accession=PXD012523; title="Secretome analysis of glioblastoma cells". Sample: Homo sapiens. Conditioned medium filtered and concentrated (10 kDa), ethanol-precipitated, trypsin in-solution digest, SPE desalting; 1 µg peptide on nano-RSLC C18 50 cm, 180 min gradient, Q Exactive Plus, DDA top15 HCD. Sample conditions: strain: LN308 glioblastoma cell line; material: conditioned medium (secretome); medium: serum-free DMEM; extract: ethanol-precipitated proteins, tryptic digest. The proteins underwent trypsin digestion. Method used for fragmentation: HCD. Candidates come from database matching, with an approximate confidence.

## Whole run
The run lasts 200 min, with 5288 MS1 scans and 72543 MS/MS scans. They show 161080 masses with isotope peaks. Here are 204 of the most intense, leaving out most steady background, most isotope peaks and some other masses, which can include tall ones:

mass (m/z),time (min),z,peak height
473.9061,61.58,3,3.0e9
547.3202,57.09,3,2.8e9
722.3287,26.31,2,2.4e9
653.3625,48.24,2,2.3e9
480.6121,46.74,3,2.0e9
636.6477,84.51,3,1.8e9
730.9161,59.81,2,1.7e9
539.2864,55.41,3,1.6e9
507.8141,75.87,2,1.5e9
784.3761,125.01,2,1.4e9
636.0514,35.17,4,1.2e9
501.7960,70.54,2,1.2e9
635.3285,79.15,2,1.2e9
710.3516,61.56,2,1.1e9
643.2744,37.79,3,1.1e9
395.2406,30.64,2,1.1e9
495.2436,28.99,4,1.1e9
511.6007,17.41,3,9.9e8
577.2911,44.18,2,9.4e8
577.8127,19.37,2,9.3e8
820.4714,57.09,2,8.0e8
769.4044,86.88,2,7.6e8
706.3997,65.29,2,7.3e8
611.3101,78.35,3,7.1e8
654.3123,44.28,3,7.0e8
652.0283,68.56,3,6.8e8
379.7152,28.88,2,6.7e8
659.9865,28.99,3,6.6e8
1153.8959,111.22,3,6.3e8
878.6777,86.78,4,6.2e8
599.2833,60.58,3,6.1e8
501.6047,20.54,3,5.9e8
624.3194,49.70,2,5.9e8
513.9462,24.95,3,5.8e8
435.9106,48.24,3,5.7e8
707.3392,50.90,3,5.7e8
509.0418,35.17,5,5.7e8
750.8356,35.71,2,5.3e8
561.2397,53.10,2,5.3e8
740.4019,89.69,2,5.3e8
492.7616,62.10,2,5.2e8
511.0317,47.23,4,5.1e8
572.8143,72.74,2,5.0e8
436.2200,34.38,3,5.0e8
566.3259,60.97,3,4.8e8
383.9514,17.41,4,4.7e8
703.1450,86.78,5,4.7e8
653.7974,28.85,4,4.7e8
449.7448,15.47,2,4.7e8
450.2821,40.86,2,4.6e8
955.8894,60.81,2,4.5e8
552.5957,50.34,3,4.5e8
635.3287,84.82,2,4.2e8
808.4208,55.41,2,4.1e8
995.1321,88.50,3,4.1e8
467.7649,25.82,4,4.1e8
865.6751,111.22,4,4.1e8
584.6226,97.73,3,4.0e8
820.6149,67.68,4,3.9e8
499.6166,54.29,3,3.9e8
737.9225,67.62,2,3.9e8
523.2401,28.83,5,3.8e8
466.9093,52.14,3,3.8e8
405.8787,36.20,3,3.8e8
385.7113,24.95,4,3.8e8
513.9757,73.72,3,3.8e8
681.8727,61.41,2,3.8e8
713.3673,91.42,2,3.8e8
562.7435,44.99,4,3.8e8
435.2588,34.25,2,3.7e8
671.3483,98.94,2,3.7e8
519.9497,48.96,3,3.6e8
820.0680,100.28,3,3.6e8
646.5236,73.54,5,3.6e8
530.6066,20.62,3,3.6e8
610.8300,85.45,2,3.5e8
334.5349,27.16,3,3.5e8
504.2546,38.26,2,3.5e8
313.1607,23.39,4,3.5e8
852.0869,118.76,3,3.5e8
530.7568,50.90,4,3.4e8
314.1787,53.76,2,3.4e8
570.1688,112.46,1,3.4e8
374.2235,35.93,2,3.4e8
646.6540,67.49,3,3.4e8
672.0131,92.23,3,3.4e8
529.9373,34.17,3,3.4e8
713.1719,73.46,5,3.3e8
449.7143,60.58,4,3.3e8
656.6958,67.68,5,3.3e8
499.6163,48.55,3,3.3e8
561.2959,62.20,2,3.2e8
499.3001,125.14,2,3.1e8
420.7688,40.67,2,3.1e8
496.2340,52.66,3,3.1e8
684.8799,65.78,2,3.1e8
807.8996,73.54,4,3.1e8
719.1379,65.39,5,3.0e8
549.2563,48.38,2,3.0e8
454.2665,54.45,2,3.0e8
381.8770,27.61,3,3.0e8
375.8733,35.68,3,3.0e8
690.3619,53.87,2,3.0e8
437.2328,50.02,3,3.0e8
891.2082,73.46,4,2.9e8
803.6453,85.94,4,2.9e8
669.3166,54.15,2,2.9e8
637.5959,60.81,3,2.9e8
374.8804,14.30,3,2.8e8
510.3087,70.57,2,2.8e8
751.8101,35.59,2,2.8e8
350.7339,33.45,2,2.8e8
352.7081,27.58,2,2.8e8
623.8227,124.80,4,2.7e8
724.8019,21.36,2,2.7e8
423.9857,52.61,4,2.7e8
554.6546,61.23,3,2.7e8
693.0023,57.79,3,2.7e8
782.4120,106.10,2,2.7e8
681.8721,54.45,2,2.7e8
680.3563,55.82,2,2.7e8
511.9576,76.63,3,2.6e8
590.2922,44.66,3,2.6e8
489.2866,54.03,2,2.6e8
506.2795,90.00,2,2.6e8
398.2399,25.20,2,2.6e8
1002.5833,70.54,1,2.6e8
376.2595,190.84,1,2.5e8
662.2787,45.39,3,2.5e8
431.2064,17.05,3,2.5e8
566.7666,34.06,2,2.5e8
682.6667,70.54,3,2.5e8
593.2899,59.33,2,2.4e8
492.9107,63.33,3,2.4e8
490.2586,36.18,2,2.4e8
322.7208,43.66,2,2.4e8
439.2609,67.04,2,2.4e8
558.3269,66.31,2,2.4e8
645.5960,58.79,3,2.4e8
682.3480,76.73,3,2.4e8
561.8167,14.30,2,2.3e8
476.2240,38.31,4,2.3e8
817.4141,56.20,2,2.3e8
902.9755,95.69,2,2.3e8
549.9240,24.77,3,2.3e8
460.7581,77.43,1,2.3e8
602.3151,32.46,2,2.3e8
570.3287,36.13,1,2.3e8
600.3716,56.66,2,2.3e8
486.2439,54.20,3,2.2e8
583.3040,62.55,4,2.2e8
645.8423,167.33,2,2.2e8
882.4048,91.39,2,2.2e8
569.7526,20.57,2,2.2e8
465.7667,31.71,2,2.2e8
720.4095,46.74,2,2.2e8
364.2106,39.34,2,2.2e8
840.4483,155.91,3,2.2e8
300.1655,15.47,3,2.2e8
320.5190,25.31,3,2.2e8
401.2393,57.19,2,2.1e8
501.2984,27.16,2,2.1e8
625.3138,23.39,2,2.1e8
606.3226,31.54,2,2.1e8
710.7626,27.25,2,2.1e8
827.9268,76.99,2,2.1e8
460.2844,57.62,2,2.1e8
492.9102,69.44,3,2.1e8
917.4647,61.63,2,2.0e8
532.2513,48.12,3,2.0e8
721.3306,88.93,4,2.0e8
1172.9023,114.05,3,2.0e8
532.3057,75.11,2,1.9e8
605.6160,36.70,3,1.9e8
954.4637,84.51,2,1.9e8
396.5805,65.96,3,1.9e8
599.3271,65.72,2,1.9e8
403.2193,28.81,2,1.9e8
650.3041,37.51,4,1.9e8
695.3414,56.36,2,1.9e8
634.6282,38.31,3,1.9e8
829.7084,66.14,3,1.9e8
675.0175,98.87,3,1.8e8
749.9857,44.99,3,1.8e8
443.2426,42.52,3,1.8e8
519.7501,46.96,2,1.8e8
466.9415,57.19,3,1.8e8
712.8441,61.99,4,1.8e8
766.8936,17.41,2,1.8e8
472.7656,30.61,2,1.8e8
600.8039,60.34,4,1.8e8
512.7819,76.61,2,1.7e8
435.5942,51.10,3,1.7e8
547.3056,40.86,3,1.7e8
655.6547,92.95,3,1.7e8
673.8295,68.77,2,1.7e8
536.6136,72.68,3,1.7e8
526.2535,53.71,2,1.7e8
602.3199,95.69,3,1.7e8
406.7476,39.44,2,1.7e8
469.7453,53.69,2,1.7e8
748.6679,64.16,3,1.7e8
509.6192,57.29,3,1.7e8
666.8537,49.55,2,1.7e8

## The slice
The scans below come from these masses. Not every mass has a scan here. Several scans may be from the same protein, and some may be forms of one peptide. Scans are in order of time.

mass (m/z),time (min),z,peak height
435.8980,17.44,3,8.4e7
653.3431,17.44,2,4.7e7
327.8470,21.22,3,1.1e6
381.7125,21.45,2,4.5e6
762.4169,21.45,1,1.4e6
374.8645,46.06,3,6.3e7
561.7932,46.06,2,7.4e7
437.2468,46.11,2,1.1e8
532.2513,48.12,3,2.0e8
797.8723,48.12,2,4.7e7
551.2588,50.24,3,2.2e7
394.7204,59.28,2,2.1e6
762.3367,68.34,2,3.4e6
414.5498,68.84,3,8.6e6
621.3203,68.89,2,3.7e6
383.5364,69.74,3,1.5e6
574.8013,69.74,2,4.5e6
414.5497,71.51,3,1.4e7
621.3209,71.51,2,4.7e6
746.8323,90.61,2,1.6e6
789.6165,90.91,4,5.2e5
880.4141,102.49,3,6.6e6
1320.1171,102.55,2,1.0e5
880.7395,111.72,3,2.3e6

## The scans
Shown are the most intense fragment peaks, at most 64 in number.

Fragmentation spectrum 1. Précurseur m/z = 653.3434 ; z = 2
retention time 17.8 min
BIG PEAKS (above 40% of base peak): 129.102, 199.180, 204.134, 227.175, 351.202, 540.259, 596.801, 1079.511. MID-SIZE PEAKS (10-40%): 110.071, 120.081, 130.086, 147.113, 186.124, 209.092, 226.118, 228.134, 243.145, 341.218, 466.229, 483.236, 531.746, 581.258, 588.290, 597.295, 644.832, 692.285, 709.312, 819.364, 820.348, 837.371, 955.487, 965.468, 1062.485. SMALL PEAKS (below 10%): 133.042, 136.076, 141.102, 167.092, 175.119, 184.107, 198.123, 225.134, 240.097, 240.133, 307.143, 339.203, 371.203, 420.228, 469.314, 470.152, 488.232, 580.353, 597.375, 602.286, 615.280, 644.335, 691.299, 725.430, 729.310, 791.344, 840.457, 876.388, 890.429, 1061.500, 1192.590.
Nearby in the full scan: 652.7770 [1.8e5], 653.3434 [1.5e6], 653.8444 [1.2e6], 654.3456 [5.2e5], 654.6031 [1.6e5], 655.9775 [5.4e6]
Top candidate: ILNKQQDDFGK
ID confidence: 99%
Source protein: Serotransferrin (TF, Q29443, Bos taurus), a common contaminant
Labelled peaks: 199.180 a2, 129.102 y1-18, 351.202 y3, 1079.511 y9, 204.134 y2, 227.175 b2, 540.259 y9^2+, 596.801 y10^2+, 837.371 y7, 147.113 y1, 820.348 y7-17, 243.145 NK internal, 965.468 y8, 466.229 y4, 130.086 y1-17, 709.312 y6, 186.124 y2-18, 483.236 y8^2+, 644.832 parent-17^2+, 581.258 y5, 819.364 y7-18, 120.081 imm F, 531.746 y9-17^2+, 341.218 b3, 228.134 LN internal, 692.285 y6-17, 1062.485 y9-17, 955.487 b8, 588.290 y10-17^2+, 1192.590 y10, 691.299 y6-18, 597.375 b5, 1061.500 y9-18, 840.457 b7, 644.335 parent-18^2+, 469.314 b4, 725.430 b6, 371.203 NKQ internal

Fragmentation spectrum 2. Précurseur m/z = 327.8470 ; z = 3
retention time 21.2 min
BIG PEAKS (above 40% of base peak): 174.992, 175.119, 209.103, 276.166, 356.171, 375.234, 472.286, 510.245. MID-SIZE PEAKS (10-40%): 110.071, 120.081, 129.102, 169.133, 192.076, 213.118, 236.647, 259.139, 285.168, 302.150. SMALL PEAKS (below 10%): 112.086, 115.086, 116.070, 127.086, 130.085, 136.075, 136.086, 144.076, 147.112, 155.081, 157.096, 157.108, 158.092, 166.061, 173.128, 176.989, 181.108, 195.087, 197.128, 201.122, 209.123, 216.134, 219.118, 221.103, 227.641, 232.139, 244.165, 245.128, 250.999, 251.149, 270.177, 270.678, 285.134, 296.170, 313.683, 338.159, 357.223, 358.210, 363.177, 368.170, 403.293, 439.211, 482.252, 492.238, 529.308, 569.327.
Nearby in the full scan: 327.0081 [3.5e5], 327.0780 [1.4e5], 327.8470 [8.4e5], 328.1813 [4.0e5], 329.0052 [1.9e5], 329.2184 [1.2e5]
Top candidate: AHFPGPVTR
ID confidence: 99%
Source protein: Immunity-related GTPase family Q protein (IRGQ, Q8WZA9)
Labelled peaks: 356.171 b3, 375.234 y3, 209.103 b2, 276.166 y2, 510.245 b5, 472.286 y4, 175.119 y1, 236.647 y4^2+, 110.071 imm H, 120.081 imm F, 259.139 y2-17, 169.133 PV-28 internal, 302.150 FPG internal, 529.308 y5, 158.092 y1-17, 285.134 HF internal, 338.159 b3-18, 197.128 PV internal, 482.252 a5, 181.108 a2, 357.223 y3-18, 201.122 VT internal, 313.683 y6^2+, 173.128 VT-28 internal, 112.086 imm R-17, 155.081 PG internal, 245.128 FP internal, 157.108 y1-18, 439.211 HFPG internal, 492.238 b5-18, 227.641 y4-18^2+, 358.210 y3-17, 127.086 PG-28 internal

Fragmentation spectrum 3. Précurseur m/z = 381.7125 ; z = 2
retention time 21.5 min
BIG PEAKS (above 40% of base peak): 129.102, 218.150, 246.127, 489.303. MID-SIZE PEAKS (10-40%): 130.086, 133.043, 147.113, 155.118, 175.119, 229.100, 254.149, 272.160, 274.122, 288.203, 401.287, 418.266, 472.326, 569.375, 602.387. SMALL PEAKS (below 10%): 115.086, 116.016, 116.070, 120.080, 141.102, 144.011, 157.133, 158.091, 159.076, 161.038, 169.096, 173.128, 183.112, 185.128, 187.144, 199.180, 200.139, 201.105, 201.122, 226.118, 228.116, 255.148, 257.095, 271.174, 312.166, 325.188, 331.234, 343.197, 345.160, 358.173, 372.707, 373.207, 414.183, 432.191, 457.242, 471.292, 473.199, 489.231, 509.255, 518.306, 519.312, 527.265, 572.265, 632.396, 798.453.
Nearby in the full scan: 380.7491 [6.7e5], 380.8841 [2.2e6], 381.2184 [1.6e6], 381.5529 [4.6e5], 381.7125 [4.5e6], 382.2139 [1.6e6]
Top candidate: C[Carbamidomethyl]LASIAK
ID confidence: 99%
Source protein: Serotransferrin (TF, Q29443, Bos taurus), a common contaminant
Labelled peaks: 246.127 a2, 489.303 y5, 129.102 y1-18, 218.150 y2, 133.043 a1, 147.113 y1, 254.149 LAS-18 internal, 418.266 y4, 130.086 y1-17, 272.160 LAS internal, 602.387 y6, 274.122 b2, 331.234 y3, 345.160 b3, 343.197 ASIA internal, 200.139 y2-18, 414.183 b4-18, 185.128 LA internal, 201.122 y2-17, 372.707 parent-18^2+, 159.076 AS internal, 471.292 y5-18, 527.265 b5-18, 157.133 LA-28 internal, 432.191 b4

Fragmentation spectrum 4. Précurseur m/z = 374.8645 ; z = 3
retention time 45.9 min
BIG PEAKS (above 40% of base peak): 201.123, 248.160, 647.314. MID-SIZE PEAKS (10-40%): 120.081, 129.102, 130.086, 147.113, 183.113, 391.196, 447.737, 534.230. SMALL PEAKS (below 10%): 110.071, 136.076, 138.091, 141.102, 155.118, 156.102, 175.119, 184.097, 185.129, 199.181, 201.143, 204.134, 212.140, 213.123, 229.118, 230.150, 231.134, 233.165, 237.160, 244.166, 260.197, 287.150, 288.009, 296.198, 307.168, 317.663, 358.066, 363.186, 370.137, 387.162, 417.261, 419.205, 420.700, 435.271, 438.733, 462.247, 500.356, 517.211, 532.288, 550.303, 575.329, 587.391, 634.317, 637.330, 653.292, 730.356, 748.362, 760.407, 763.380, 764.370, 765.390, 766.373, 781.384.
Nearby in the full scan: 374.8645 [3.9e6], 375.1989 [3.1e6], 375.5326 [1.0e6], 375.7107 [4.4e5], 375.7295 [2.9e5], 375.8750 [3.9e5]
Top candidate: DLLFRDDTK
ID confidence: 99%
Source protein: Serotransferrin (TF, Q29443, Bos taurus), a common contaminant
Labelled peaks: 201.123 a2, 248.160 y2, 129.102 y1-18, 147.113 y1, 120.081 imm F, 534.230 FRDD internal, 447.737 y7^2+, 130.086 y1-17, 391.196 y6^2+, 230.150 y2-18, 229.118 b2, 532.288 LFRD internal, 363.186 y3, 387.162 RDD internal, 781.384 y6, 417.261 LFR internal, 231.134 y2-17, 317.663 y5^2+, 438.733 y7-18^2+, 634.317 y5, 419.205 FRD internal, 763.380 y6-18

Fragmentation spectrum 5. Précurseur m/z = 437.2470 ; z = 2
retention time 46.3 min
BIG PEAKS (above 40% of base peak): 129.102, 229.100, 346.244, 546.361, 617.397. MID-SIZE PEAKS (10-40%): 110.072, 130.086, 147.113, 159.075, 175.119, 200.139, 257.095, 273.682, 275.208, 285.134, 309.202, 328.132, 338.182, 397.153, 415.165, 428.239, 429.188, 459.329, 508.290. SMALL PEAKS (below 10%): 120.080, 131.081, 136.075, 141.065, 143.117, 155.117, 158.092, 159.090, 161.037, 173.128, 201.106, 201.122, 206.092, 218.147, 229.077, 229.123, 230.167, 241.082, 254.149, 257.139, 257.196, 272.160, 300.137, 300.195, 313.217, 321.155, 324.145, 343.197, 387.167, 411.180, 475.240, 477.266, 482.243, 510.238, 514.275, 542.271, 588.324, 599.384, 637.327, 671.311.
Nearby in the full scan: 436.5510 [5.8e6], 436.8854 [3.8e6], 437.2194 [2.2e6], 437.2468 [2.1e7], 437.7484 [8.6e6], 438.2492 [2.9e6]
Top candidate: C[Pyro-carbamidomethyl]LASIAKK
ID confidence: 75%
Source protein: Serotransferrin (TF, Q29443, Bos taurus), a common contaminant, if the peptide is right
Labelled peaks: 229.100 a2, 546.361 y5, 129.102 y1-18, 617.397 y6, 346.244 y3, 200.139 AK internal, 459.329 y4, 147.113 y1, 309.202 y6^2+, 275.208 y2, 328.132 b3, 257.095 b2, 130.086 y1-17, 415.165 b4, 397.153 b4-18, 273.682 y5^2+, 159.075 AS internal, 428.239 parent-18^2+, 510.238 b5-18, 131.081 AS-28 internal, 173.128 SI-28 internal, 272.160 LAS internal, 343.197 ASIA internal, 254.149 LAS-18 internal, 141.065 AS-18 internal, 300.137 a3, 201.122 SI internal, 599.384 y6-18, 257.196 y2-18, 300.195 y6-18^2+, 387.167 a4, 230.167 y4^2+

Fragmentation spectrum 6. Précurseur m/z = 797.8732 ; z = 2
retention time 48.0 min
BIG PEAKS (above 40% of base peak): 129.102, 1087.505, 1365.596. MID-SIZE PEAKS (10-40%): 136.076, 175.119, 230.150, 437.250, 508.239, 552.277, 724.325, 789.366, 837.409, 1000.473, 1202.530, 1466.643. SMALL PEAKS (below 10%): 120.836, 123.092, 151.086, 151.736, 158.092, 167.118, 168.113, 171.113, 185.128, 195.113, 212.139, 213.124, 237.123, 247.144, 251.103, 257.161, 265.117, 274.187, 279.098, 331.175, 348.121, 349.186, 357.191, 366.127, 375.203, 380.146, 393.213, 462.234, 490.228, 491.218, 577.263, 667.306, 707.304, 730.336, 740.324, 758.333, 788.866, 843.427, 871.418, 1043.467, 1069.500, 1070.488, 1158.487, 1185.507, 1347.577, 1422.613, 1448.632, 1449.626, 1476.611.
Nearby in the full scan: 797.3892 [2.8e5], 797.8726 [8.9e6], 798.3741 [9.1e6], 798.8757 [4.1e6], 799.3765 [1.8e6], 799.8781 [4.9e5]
Top candidate: KTYDSYLGDDYVR
ID confidence: 99%
Source protein: Serotransferrin (TF, Q29443, Bos taurus), a common contaminant
Labelled peaks: 1087.505 y9, 1365.596 y11, 724.325 y6, 1466.643 y12, 837.409 y7, 437.250 y3, 1202.530 y10, 552.277 y4, 1000.473 y8, 175.119 y1, 508.239 b4, 230.150 b2, 789.366 parent-17^2+, 136.076 imm Y, 212.139 b2-18, 788.866 parent-18^2+, 237.123 TY-28 internal, 1449.626 y12-17, 667.306 y5, 1448.632 y12-18, 871.418 b7, 265.117 TY internal, 393.213 b3, 213.124 b2-17, 758.333 b6, 1158.487 b10, 577.263 b5-18, 279.098 YD internal, 366.127 YDS internal, 490.228 b4-18, 1043.467 b9, 380.146 TYD internal, 274.187 y2, 843.427 a7, 257.161 y2-17, 1069.500 y9-18, 158.092 y1-17, 491.218 b4-17, 740.324 b6-18, 348.121 YDS-18 internal, 1347.577 y11-18, 707.304 y6-17, 1185.507 y10-17, 730.336 a6, 171.113 LG internal, 251.103 SY internal, 375.203 b3-18

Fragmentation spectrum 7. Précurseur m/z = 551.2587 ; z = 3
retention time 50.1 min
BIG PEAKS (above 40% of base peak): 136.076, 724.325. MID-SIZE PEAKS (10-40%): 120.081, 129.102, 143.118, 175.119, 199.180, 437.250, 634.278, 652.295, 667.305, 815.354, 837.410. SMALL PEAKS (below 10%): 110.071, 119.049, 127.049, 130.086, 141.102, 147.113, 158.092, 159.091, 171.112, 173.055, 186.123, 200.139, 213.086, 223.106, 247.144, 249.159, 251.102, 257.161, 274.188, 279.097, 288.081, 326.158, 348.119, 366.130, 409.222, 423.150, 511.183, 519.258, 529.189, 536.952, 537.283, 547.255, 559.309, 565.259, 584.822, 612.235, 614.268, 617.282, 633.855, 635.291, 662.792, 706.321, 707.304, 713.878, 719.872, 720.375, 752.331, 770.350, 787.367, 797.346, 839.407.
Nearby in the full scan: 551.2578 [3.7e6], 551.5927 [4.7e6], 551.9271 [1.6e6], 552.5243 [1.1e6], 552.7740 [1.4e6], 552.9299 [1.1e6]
Compared with scan 6, the neutral mass is about 57.02 Da heavier. Shared peaks include that scan's y1, y2, y3, y5, y6 and y7. Moved by the same mass: scan 6's b4 to 565.259, b6 to 815.354.
Top candidate: [Carbamidomethyl]-KTYDSYLGDDYVR
ID confidence: 65%
Other candidates: K[Carbamidomethyl]TYDSYLGDDYVR (prob. 10%); KTYD[Carbamidomethyl]SYLGDDYVR (prob. 5%)
The site of the modification is ambiguous.
Source protein: Serotransferrin (TF, Q29443, Bos taurus), a common contaminant, if the peptide is right
Labelled peaks (best match): 724.325 y6, 136.076 imm Y, 437.250 y3, 815.354 b6, 175.119 y1, 837.410 y7, 143.118 LG-28 internal, 652.295 b5, 667.305 y5, 634.278 b5-18, 797.346 b6-18, 565.259 b4, 274.188 y2, 529.189 YDSY internal, 171.112 LG internal, 257.161 y2-17, 186.123 b1, 288.081 GDD internal, 279.097 YD internal, 173.055 GD internal, 706.321 y6-18, 251.102 SY internal, 366.130 YDS internal, 223.106 SY-28 internal, 158.092 y1-17, 348.119 YDS-18 internal, 707.304 y6-17, 547.255 b4-18

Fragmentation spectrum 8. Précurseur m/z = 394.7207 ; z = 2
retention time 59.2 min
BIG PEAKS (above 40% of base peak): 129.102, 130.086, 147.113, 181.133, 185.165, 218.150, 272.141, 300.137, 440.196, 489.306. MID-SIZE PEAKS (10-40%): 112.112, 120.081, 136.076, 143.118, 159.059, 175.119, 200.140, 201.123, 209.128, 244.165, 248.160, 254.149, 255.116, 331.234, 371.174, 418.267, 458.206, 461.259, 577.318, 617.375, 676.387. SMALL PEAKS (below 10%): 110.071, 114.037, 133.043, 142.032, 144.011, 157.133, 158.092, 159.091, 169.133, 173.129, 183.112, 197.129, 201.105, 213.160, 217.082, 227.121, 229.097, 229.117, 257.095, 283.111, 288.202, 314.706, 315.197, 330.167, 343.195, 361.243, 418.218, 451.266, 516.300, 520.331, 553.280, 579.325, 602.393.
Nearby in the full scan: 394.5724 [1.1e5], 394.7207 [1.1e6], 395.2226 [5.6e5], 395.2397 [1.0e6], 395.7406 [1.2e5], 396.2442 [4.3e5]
Compared with scan 3, this peptide measures about 26.02 Da heavier. The peaks in common include scan 3's y1, y2, y3, y4, y5 and y6. Shifted by that mass: scan 3's b2 to 300.137, b3 to 371.174, b4 to 458.206.
Top candidate: [Delta:H(2)C(2)]-C[Carbamidomethyl]LASIAK
ID confidence: 90%
Source protein: Serotransferrin (TF, Q29443, Bos taurus), a common contaminant
Labelled peaks: 272.141 a2, 129.102 y1-18, 489.306 y5, 147.113 y1, 218.150 y2, 130.086 y1-17, 300.137 b2, 440.196 b4-18, 371.174 b3, 159.059 a1, 458.206 b4, 201.123 y2-17, 418.267 y4, 331.234 y3, 200.140 y2-18, 133.043 imm C(cam), 602.393 y6, 553.280 b5-18, 343.195 ASIA internal

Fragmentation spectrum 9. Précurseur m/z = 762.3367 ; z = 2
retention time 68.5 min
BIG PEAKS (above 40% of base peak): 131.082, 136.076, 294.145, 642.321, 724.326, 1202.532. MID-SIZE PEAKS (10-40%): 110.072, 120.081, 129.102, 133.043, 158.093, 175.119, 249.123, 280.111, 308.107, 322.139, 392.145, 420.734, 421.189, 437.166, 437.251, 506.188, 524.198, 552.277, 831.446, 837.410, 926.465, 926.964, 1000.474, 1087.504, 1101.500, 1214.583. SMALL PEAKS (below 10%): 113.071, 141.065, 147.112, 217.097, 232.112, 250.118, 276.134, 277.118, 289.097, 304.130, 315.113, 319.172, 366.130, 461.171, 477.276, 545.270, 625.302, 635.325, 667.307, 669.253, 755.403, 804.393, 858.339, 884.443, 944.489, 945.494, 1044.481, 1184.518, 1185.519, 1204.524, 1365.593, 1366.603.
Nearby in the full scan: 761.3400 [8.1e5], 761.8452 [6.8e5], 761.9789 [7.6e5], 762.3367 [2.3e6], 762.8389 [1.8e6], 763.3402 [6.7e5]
Compared with scan 6, this peptide measures about 71.07 Da lighter. Recurring here: that scan's y4, y5, y6, y7, y8, y9, y10 and y11. Shifted by that mass: scan 6's b3 to 322.139 (b2 here), b4 to 437.166 (b3 here).
Top candidate: [Carbamidomethyl]-TYDSYLGDDYVR
ID confidence: 70%
Source protein: Serotransferrin (TF, Q29443, Bos taurus), a common contaminant, if the peptide is right
Labelled peaks: 294.145 a2, 1202.532 y10, 136.076 imm Y, 724.326 y6, 131.082 a1, 837.410 y7, 1087.504 y9, 437.166 b3, 175.119 y1, 158.093 y1-17, 1000.474 y8, 506.188 b4-18, 322.139 b2, 552.277 y4, 437.251 y3, 524.198 b4, 1366.603 y11 iso1, 1365.593 y11, 669.253 b5-18, 366.130 YDS internal, 667.307 y5, 1185.519 y10-18 iso1, 1184.518 y10-18, 304.130 b2-18

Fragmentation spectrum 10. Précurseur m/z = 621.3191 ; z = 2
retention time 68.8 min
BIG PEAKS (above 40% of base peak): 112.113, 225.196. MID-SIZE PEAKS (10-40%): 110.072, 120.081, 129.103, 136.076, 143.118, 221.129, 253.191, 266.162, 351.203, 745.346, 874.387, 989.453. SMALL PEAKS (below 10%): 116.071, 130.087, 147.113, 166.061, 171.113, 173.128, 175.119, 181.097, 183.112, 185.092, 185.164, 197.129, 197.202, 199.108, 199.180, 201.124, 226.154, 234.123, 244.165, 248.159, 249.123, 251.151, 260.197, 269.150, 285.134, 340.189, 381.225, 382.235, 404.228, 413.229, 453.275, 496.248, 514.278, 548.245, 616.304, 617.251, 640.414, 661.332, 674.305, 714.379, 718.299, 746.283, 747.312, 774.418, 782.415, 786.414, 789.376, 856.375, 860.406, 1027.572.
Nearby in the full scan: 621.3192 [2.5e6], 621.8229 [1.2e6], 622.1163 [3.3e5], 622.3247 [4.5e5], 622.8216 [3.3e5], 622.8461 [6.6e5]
Top candidate: [Delta:H(2)C(2)]-LLEAC[Carbamidomethyl]TFHKP
ID confidence: 85%
Source protein: Serotransferrin (TF, Q29443, Bos taurus), a common contaminant
Labelled peaks: 225.196 a2, 112.113 a1, 253.191 b2, 120.081 imm F, 266.162 HK internal, 110.072 imm H, 989.453 y8, 221.129 TF-28 internal, 382.235 b3, 244.165 y2, 116.071 y1, 860.406 y7, 453.275 b4, 285.134 FH internal, 514.278 TFHK internal, 789.376 y6, 249.123 TF internal, 381.225 y3, 413.229 FHK internal, 226.154 y2-18

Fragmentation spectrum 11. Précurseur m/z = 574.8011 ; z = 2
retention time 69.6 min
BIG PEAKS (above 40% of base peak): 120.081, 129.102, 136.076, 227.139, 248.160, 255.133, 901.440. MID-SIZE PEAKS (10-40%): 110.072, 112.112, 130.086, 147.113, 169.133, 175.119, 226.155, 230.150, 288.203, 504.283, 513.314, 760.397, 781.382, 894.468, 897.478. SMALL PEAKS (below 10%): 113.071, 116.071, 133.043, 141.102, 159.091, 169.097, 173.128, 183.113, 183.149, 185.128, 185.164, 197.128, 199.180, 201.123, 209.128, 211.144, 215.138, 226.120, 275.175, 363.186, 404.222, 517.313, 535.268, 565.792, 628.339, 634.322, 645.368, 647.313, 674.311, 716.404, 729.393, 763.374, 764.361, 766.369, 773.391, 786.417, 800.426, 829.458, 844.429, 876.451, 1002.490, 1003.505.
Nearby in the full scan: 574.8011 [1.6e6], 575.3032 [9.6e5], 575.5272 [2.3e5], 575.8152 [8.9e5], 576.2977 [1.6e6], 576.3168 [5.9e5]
Compared with scan 4, this peptide measures about 26.02 Da heavier. Recurring here: scan 4's y1, y2, y3, y5 and y6. Shifted by that mass: that scan's b2 to 255.133.
Top candidate: [Delta:H(2)C(2)]-DLLFRDDTK
ID confidence: 85%
Source protein: Serotransferrin (TF, Q29443, Bos taurus), a common contaminant
Labelled peaks: 227.139 a2, 248.160 y2, 901.440 b7, 129.102 y1-18, 120.081 imm F, 255.133 b2, 147.113 y1, 894.468 y7, 781.382 y6, 130.086 y1-17, 230.150 y2-18, 504.283 y8^2+, 786.417 b6, 634.322 y5, 1002.490 b8, 763.374 y6-18, 876.451 y7-18, 764.361 y6-17, 565.792 parent-18^2+, 363.186 y3

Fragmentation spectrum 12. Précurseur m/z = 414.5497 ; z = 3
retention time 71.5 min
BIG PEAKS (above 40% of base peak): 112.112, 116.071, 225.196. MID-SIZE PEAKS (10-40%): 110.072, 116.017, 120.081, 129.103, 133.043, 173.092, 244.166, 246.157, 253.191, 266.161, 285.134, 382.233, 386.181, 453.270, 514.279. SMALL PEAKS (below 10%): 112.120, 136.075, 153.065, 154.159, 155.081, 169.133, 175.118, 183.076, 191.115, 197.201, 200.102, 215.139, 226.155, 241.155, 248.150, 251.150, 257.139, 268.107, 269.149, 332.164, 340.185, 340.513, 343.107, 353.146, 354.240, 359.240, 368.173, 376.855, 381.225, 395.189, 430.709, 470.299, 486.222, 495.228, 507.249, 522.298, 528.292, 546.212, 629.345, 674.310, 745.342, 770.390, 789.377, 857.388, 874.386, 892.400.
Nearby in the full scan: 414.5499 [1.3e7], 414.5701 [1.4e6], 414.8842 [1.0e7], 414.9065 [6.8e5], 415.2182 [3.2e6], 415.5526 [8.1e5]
The same neutral mass as scan 10, at another charge, but 3 min later. Shared peaks include that scan's b2, b3, b4, y1, y2, y3 and y6.
Top candidate: [Delta:H(2)C(2)]-LLEAC[Carbamidomethyl]TFHKP
ID confidence: 90%
Source protein: Serotransferrin (TF, Q29443, Bos taurus), a common contaminant
Labelled peaks: 225.196 a2, 112.112 a1, 116.071 y1, 266.161 HK internal, 253.191 b2, 110.072 imm H, 382.233 b3, 133.043 imm C(cam), 285.134 FH internal, 120.081 imm F, 244.166 y2, 453.270 b4, 386.181 y6-18^2+, 514.279 TFHK internal, 486.222 y8-18^2+, 381.225 y3, 191.115 y3^2+, 629.345 y5, 430.709 y7^2+, 528.292 y4, 495.228 y8^2+, 789.377 y6, 546.212 C[Carbamidomethyl]TFH internal, 257.139 FH-28 internal, 395.189 y6^2+, 354.240 a3, 226.155 y2-18

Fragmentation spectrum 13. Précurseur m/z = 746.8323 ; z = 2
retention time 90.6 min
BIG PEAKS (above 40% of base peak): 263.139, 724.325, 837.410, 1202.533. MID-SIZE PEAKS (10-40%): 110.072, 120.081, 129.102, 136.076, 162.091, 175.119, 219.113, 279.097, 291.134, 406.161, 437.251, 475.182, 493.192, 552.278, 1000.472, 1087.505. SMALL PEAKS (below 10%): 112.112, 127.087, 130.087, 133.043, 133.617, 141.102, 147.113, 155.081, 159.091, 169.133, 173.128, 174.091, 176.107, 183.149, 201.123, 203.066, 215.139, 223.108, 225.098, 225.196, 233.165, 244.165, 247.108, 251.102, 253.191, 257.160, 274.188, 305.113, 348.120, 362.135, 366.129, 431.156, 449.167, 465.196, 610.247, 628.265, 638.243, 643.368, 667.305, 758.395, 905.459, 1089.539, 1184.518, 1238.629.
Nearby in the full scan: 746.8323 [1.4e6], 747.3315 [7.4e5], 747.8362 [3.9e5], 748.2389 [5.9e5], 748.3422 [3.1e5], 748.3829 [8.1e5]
Compared with scan 6, the neutral mass is about 102.08 Da lighter. Recurring here: scan 6's y3, y4, y5, y6, y7, y8, y9 and y10. Moved by the same mass: that scan's b3 to 291.134 (b2 here), b4 to 406.161 (b3 here).
Top candidate: [Delta:H(2)C(2)]-TYDSYLGDDYVR
ID confidence: 80%
Source protein: Serotransferrin (TF, Q29443, Bos taurus), a common contaminant, if the peptide is right
Labelled peaks: 263.139 a2, 724.325 y6, 1202.533 y10, 837.410 y7, 136.076 imm Y, 406.161 b3, 1087.505 y9, 291.134 b2, 475.182 b4-18, 552.278 y4, 1000.472 y8, 175.119 y1, 437.251 y3, 493.192 b4, 279.097 YD internal, 638.243 b5-18, 667.305 y5, 366.129 YDS internal, 348.120 YDS-18 internal, 1184.518 y10-18, 251.102 SY internal, 274.188 y2, 465.196 a4, 257.160 y2-17, 223.108 SY-28 internal, 203.066 DS internal

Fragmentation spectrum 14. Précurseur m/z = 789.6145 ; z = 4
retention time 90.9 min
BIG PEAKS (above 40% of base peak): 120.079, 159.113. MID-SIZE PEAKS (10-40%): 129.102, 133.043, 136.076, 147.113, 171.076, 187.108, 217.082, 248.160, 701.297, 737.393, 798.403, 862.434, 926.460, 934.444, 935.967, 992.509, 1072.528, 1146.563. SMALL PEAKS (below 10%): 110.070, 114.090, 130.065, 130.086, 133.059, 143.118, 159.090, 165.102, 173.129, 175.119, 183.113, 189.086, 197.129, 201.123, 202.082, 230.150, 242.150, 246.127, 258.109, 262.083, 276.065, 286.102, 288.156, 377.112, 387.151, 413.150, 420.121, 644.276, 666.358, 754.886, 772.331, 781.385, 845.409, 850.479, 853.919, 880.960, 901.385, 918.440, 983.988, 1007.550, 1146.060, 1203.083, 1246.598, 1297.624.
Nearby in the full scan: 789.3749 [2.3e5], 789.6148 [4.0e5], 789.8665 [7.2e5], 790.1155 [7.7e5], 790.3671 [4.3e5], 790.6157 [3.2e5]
Relative to scan 4, this peptide measures about 2032.86 Da heavier. The peaks in common include that scan's y1, y2 and y6.
Top candidate: SVTDC[Carbamidomethyl]TSNFC[Carbamidomethyl]LFQSNSK[Carbamidomethyl]DLLFRDDTK
ID confidence: 60%
Other candidates: SVTDC[Carbamidomethyl]TSNFC[Carbamidomethyl]LFQSNSKD[Carbamidomethyl]LLFRDDTK (prob. 15%)
The site of the modification is ambiguous.
Source protein: Serotransferrin (TF, Q29443, Bos taurus), a common contaminant, if the peptide is right
Labelled peaks (best match): 159.113 a2, 120.079 imm F, 187.108 b2, 248.160 y2, 133.043 imm C(cam), 129.102 y1-18, 935.967 y15^2+, 1072.528 y17^2+, 798.403 y13^2+, 992.509 y16^2+, 1146.563 y18^2+ iso1, 862.434 y14^2+, 171.076 TS-18 internal, 217.082 TD internal, 147.113 y1, 853.919 y14-17^2+, 1246.598 y20^2+, 189.086 TS internal, 781.385 y6, 1146.060 y18^2+, 201.123 VT internal, 1007.550 y8, 983.988 y16-17^2+, 377.112 TDC[Carbamidomethyl] internal, 1203.083 y19^2+, 230.150 y2-18, 130.086 y1-17, 173.129 VT-28 internal, 202.082 SN internal, 276.065 DC[Carbamidomethyl] internal, 754.886 y12^2+, 183.113 VT-18 internal, 288.156 b3

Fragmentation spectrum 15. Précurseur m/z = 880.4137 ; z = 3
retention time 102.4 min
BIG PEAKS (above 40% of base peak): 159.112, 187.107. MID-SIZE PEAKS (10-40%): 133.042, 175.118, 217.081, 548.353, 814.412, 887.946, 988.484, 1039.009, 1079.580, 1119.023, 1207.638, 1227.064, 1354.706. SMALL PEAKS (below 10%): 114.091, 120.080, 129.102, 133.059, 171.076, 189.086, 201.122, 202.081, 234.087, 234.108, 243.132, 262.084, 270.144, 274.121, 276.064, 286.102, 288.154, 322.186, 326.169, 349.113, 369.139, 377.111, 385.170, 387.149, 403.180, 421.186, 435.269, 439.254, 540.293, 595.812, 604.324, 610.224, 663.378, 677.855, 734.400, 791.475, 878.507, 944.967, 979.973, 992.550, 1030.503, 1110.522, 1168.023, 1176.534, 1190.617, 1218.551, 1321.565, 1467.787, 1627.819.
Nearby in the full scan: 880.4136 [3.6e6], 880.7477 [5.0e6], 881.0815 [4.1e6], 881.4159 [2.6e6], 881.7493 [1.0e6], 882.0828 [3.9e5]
Top candidate: SVTDC[Carbamidomethyl]TSNFC[Carbamidomethyl]LFQSNSKDLLFR
ID confidence: 99%
Source protein: Serotransferrin (TF, Q29443, Bos taurus), a common contaminant
Labelled peaks: 159.112 a2, 187.107 b2, 988.484 y16^2+, 1079.580 y9, 1039.009 y17^2+, 133.042 imm C(cam), 1354.706 y11, 814.412 y13^2+, 887.946 y14^2+, 1227.064 y20^2+, 548.353 y4, 1207.638 y10, 1119.023 y18^2+, 175.118 y1, 217.081 TD internal, 944.967 y15^2+, 288.154 b3, 322.186 y2, 1176.534 y19^2+, 677.855 y11^2+, 171.076 TS-18 internal, 120.080 imm F, 663.378 y5, 377.111 TDC[Carbamidomethyl] internal, 435.269 y3, 992.550 y8, 1627.819 y13, 734.400 y12^2+, 189.086 TS internal, 1467.787 y12, 540.293 y9^2+, 403.180 b4, 878.507 y7, 1218.551 y20-17^2+, 276.064 DC[Carbamidomethyl] internal, 1190.617 y10-17, 385.170 b4-18, 604.324 y10^2+, 979.973 y16-17^2+, 595.812 y10-17^2+, 1030.503 y17-17^2+, 421.186 FC[Carbamidomethyl]L internal, 262.084 C[Carbamidomethyl]T internal, 791.475 y6, 202.081 SN internal, 201.122 VT internal, 270.144 b3-18, 1168.023 y19-17^2+, 274.121 C[Carbamidomethyl]L internal, 349.113 C[Carbamidomethyl]TS internal

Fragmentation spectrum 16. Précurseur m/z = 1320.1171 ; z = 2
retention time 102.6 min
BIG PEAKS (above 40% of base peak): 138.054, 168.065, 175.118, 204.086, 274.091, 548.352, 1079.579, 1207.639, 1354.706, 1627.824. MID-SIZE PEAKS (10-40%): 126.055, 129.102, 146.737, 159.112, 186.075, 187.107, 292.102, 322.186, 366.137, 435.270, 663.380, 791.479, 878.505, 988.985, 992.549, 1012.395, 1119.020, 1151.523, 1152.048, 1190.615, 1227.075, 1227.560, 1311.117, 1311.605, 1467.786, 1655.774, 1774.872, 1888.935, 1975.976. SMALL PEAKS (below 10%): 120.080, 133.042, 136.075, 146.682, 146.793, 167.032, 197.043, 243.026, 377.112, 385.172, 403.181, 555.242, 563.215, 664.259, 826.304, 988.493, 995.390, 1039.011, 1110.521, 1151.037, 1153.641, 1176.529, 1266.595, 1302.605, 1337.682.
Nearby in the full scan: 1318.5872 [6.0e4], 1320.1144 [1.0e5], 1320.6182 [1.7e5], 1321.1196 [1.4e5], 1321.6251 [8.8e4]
Same neutral mass as scan 15, in a different charge state and at about the same time. Recurring here: that scan's y11, y12, y13, y16^2+, y17^2+, y18^2+, y19^2+ and y20^2+.
Top candidate: SVTDC[Carbamidomethyl]TSNFC[Carbamidomethyl]LFQSNSKDLLFR
ID confidence: 99%
Source protein: Serotransferrin (TF, Q29443, Bos taurus), a common contaminant
Labelled peaks: 548.352 y4, 1354.706 y11, 1079.579 y9, 1627.824 y13, 1207.639 y10, 175.118 y1, 322.186 y2, 663.380 y5, 1467.786 y12, 1311.605 parent-17^2+, 435.270 y3, 1119.020 y18^2+, 1774.872 y14, 878.505 y7, 1190.615 y10-17, 992.549 y8, 159.112 a2, 187.107 b2, 1012.395 b9, 1975.976 y16, 1227.075 y20^2+, 791.479 y6, 1311.117 parent-18^2+, 1888.935 y15, 1110.521 y18-17^2+, 1039.011 y17^2+, 1176.529 y19^2+, 133.042 imm C(cam), 988.493 y16^2+, 403.181 b4, 120.080 imm F, 377.112 TDC[Carbamidomethyl] internal, 563.215 b5, 385.172 b4-18, 664.259 b6, 1337.682 y11-17

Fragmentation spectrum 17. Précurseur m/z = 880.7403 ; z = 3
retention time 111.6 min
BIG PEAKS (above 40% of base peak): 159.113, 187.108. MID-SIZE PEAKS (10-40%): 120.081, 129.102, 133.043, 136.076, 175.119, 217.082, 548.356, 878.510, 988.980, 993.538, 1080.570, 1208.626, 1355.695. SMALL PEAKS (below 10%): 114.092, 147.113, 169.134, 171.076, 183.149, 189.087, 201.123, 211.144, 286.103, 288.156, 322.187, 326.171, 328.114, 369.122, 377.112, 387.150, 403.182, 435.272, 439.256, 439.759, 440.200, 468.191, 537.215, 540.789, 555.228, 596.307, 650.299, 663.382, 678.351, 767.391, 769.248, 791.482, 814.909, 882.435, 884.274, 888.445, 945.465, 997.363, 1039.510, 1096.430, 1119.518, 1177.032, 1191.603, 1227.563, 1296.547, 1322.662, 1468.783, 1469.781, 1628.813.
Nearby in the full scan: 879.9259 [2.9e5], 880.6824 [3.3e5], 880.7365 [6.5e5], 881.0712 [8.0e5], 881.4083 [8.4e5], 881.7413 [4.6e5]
Against scan 16, the neutral mass is about 0.98 Da heavier. Shared peaks include scan 16's b4, y1, y2, y3, y4, y5, y6 and y7. Moved by the same mass: scan 16's y8 to 993.538, y9 to 1080.570, y10 to 1208.626, y11 to 1355.695, y12 to 1468.783.
Top candidate: SVTDC[Carbamidomethyl]TSNFC[Carbamidomethyl]LFQSN[Deamidated]SKDLLFR
ID confidence: 99%
Source protein: Serotransferrin (TF, Q29443, Bos taurus), a common contaminant
Labelled peaks: 159.113 a2, 187.108 b2, 878.510 y7, 120.081 imm F, 1080.570 y9, 133.043 imm C(cam), 993.538 y8, 548.356 y4, 988.980 y16^2+, 175.119 y1, 1355.695 y11, 1208.626 y10, 217.082 TD internal, 439.759 y7^2+, 1039.510 y17^2+, 663.382 y5, 814.909 y13^2+, 288.156 b3, 888.445 y14^2+, 171.076 TS-18 internal, 322.187 y2, 1119.518 y18^2+, 945.465 y15^2+, 1227.563 y20^2+, 678.351 y11^2+, 377.112 TDC[Carbamidomethyl] internal, 435.272 y3, 1177.032 y19^2+, 189.087 TS internal, 201.123 VT internal, 1469.781 y12 iso1, 1468.783 y12, 596.307 y10-17^2+, 540.789 y9^2+, 1191.603 y10-17, 1628.813 y13, 791.482 y6, 403.182 b4

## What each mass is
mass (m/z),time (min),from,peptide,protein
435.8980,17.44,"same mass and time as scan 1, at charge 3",ILNKQQDDFGK,"TF of Bos taurus, a contaminant"
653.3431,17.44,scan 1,ILNKQQDDFGK,"TF of Bos taurus, a contaminant"
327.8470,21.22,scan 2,AHFPGPVTR,IRGQ
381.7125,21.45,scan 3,C[Carbamidomethyl]LASIAK,"TF of Bos taurus, a contaminant"
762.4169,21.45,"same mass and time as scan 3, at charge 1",C[Carbamidomethyl]LASIAK,"TF of Bos taurus, a contaminant"
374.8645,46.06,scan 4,DLLFRDDTK,"TF of Bos taurus, a contaminant"
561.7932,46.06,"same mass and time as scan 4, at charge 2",DLLFRDDTK,"TF of Bos taurus, a contaminant"
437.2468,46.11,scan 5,C[Pyro-carbamidomethyl]LASIAKK (uncertain),"TF of Bos taurus, a contaminant, if the peptide is right"
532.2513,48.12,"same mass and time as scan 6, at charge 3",KTYDSYLGDDYVR,"TF of Bos taurus, a contaminant"
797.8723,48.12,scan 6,KTYDSYLGDDYVR,"TF of Bos taurus, a contaminant"
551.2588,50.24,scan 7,[Carbamidomethyl]-KTYDSYLGDDYVR (uncertain),"TF of Bos taurus, a contaminant, if the peptide is right"
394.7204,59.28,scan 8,[Delta:H(2)C(2)]-C[Carbamidomethyl]LASIAK,"TF of Bos taurus, a contaminant"
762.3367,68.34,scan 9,[Carbamidomethyl]-TYDSYLGDDYVR (uncertain),"TF of Bos taurus, a contaminant, if the peptide is right"
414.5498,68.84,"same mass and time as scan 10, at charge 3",[Delta:H(2)C(2)]-LLEAC[Carbamidomethyl]TFHKP,"TF of Bos taurus, a contaminant"
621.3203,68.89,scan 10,[Delta:H(2)C(2)]-LLEAC[Carbamidomethyl]TFHKP,"TF of Bos taurus, a contaminant"
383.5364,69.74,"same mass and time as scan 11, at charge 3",[Delta:H(2)C(2)]-DLLFRDDTK,"TF of Bos taurus, a contaminant"
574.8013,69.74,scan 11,[Delta:H(2)C(2)]-DLLFRDDTK,"TF of Bos taurus, a contaminant"
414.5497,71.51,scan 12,[Delta:H(2)C(2)]-LLEAC[Carbamidomethyl]TFHKP,"TF of Bos taurus, a contaminant"
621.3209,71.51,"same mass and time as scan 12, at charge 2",[Delta:H(2)C(2)]-LLEAC[Carbamidomethyl]TFHKP,"TF of Bos taurus, a contaminant"
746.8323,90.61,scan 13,[Delta:H(2)C(2)]-TYDSYLGDDYVR (uncertain),"TF of Bos taurus, a contaminant, if the peptide is right"
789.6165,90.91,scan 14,SVTDC[Carbamidomethyl]TSNFC[Carbamidomethyl]LFQSNSK[Carbamidomethyl]DLLFRDDTK (uncertain),"TF of Bos taurus, a contaminant, if the peptide is right"
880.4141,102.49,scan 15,SVTDC[Carbamidomethyl]TSNFC[Carbamidomethyl]LFQSNSKDLLFR,"TF of Bos taurus, a contaminant"
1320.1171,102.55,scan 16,SVTDC[Carbamidomethyl]TSNFC[Carbamidomethyl]LFQSNSKDLLFR,"TF of Bos taurus, a contaminant"
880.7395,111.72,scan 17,SVTDC[Carbamidomethyl]TSNFC[Carbamidomethyl]LFQSN[Deamidated]SKDLLFR,"TF of Bos taurus, a contaminant"

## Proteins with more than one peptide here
- Scans 1, 3, 4, 6, 8, 10, 11, 12, 15, 16 and 17: 6 peptides of Serotransferrin (TF, Q29443, Bos taurus), a common contaminant. These scans cover residues 626-682 and 695-704 of its 704 residues. Scans 5, 7, 9, 13 and 14 may belong here too.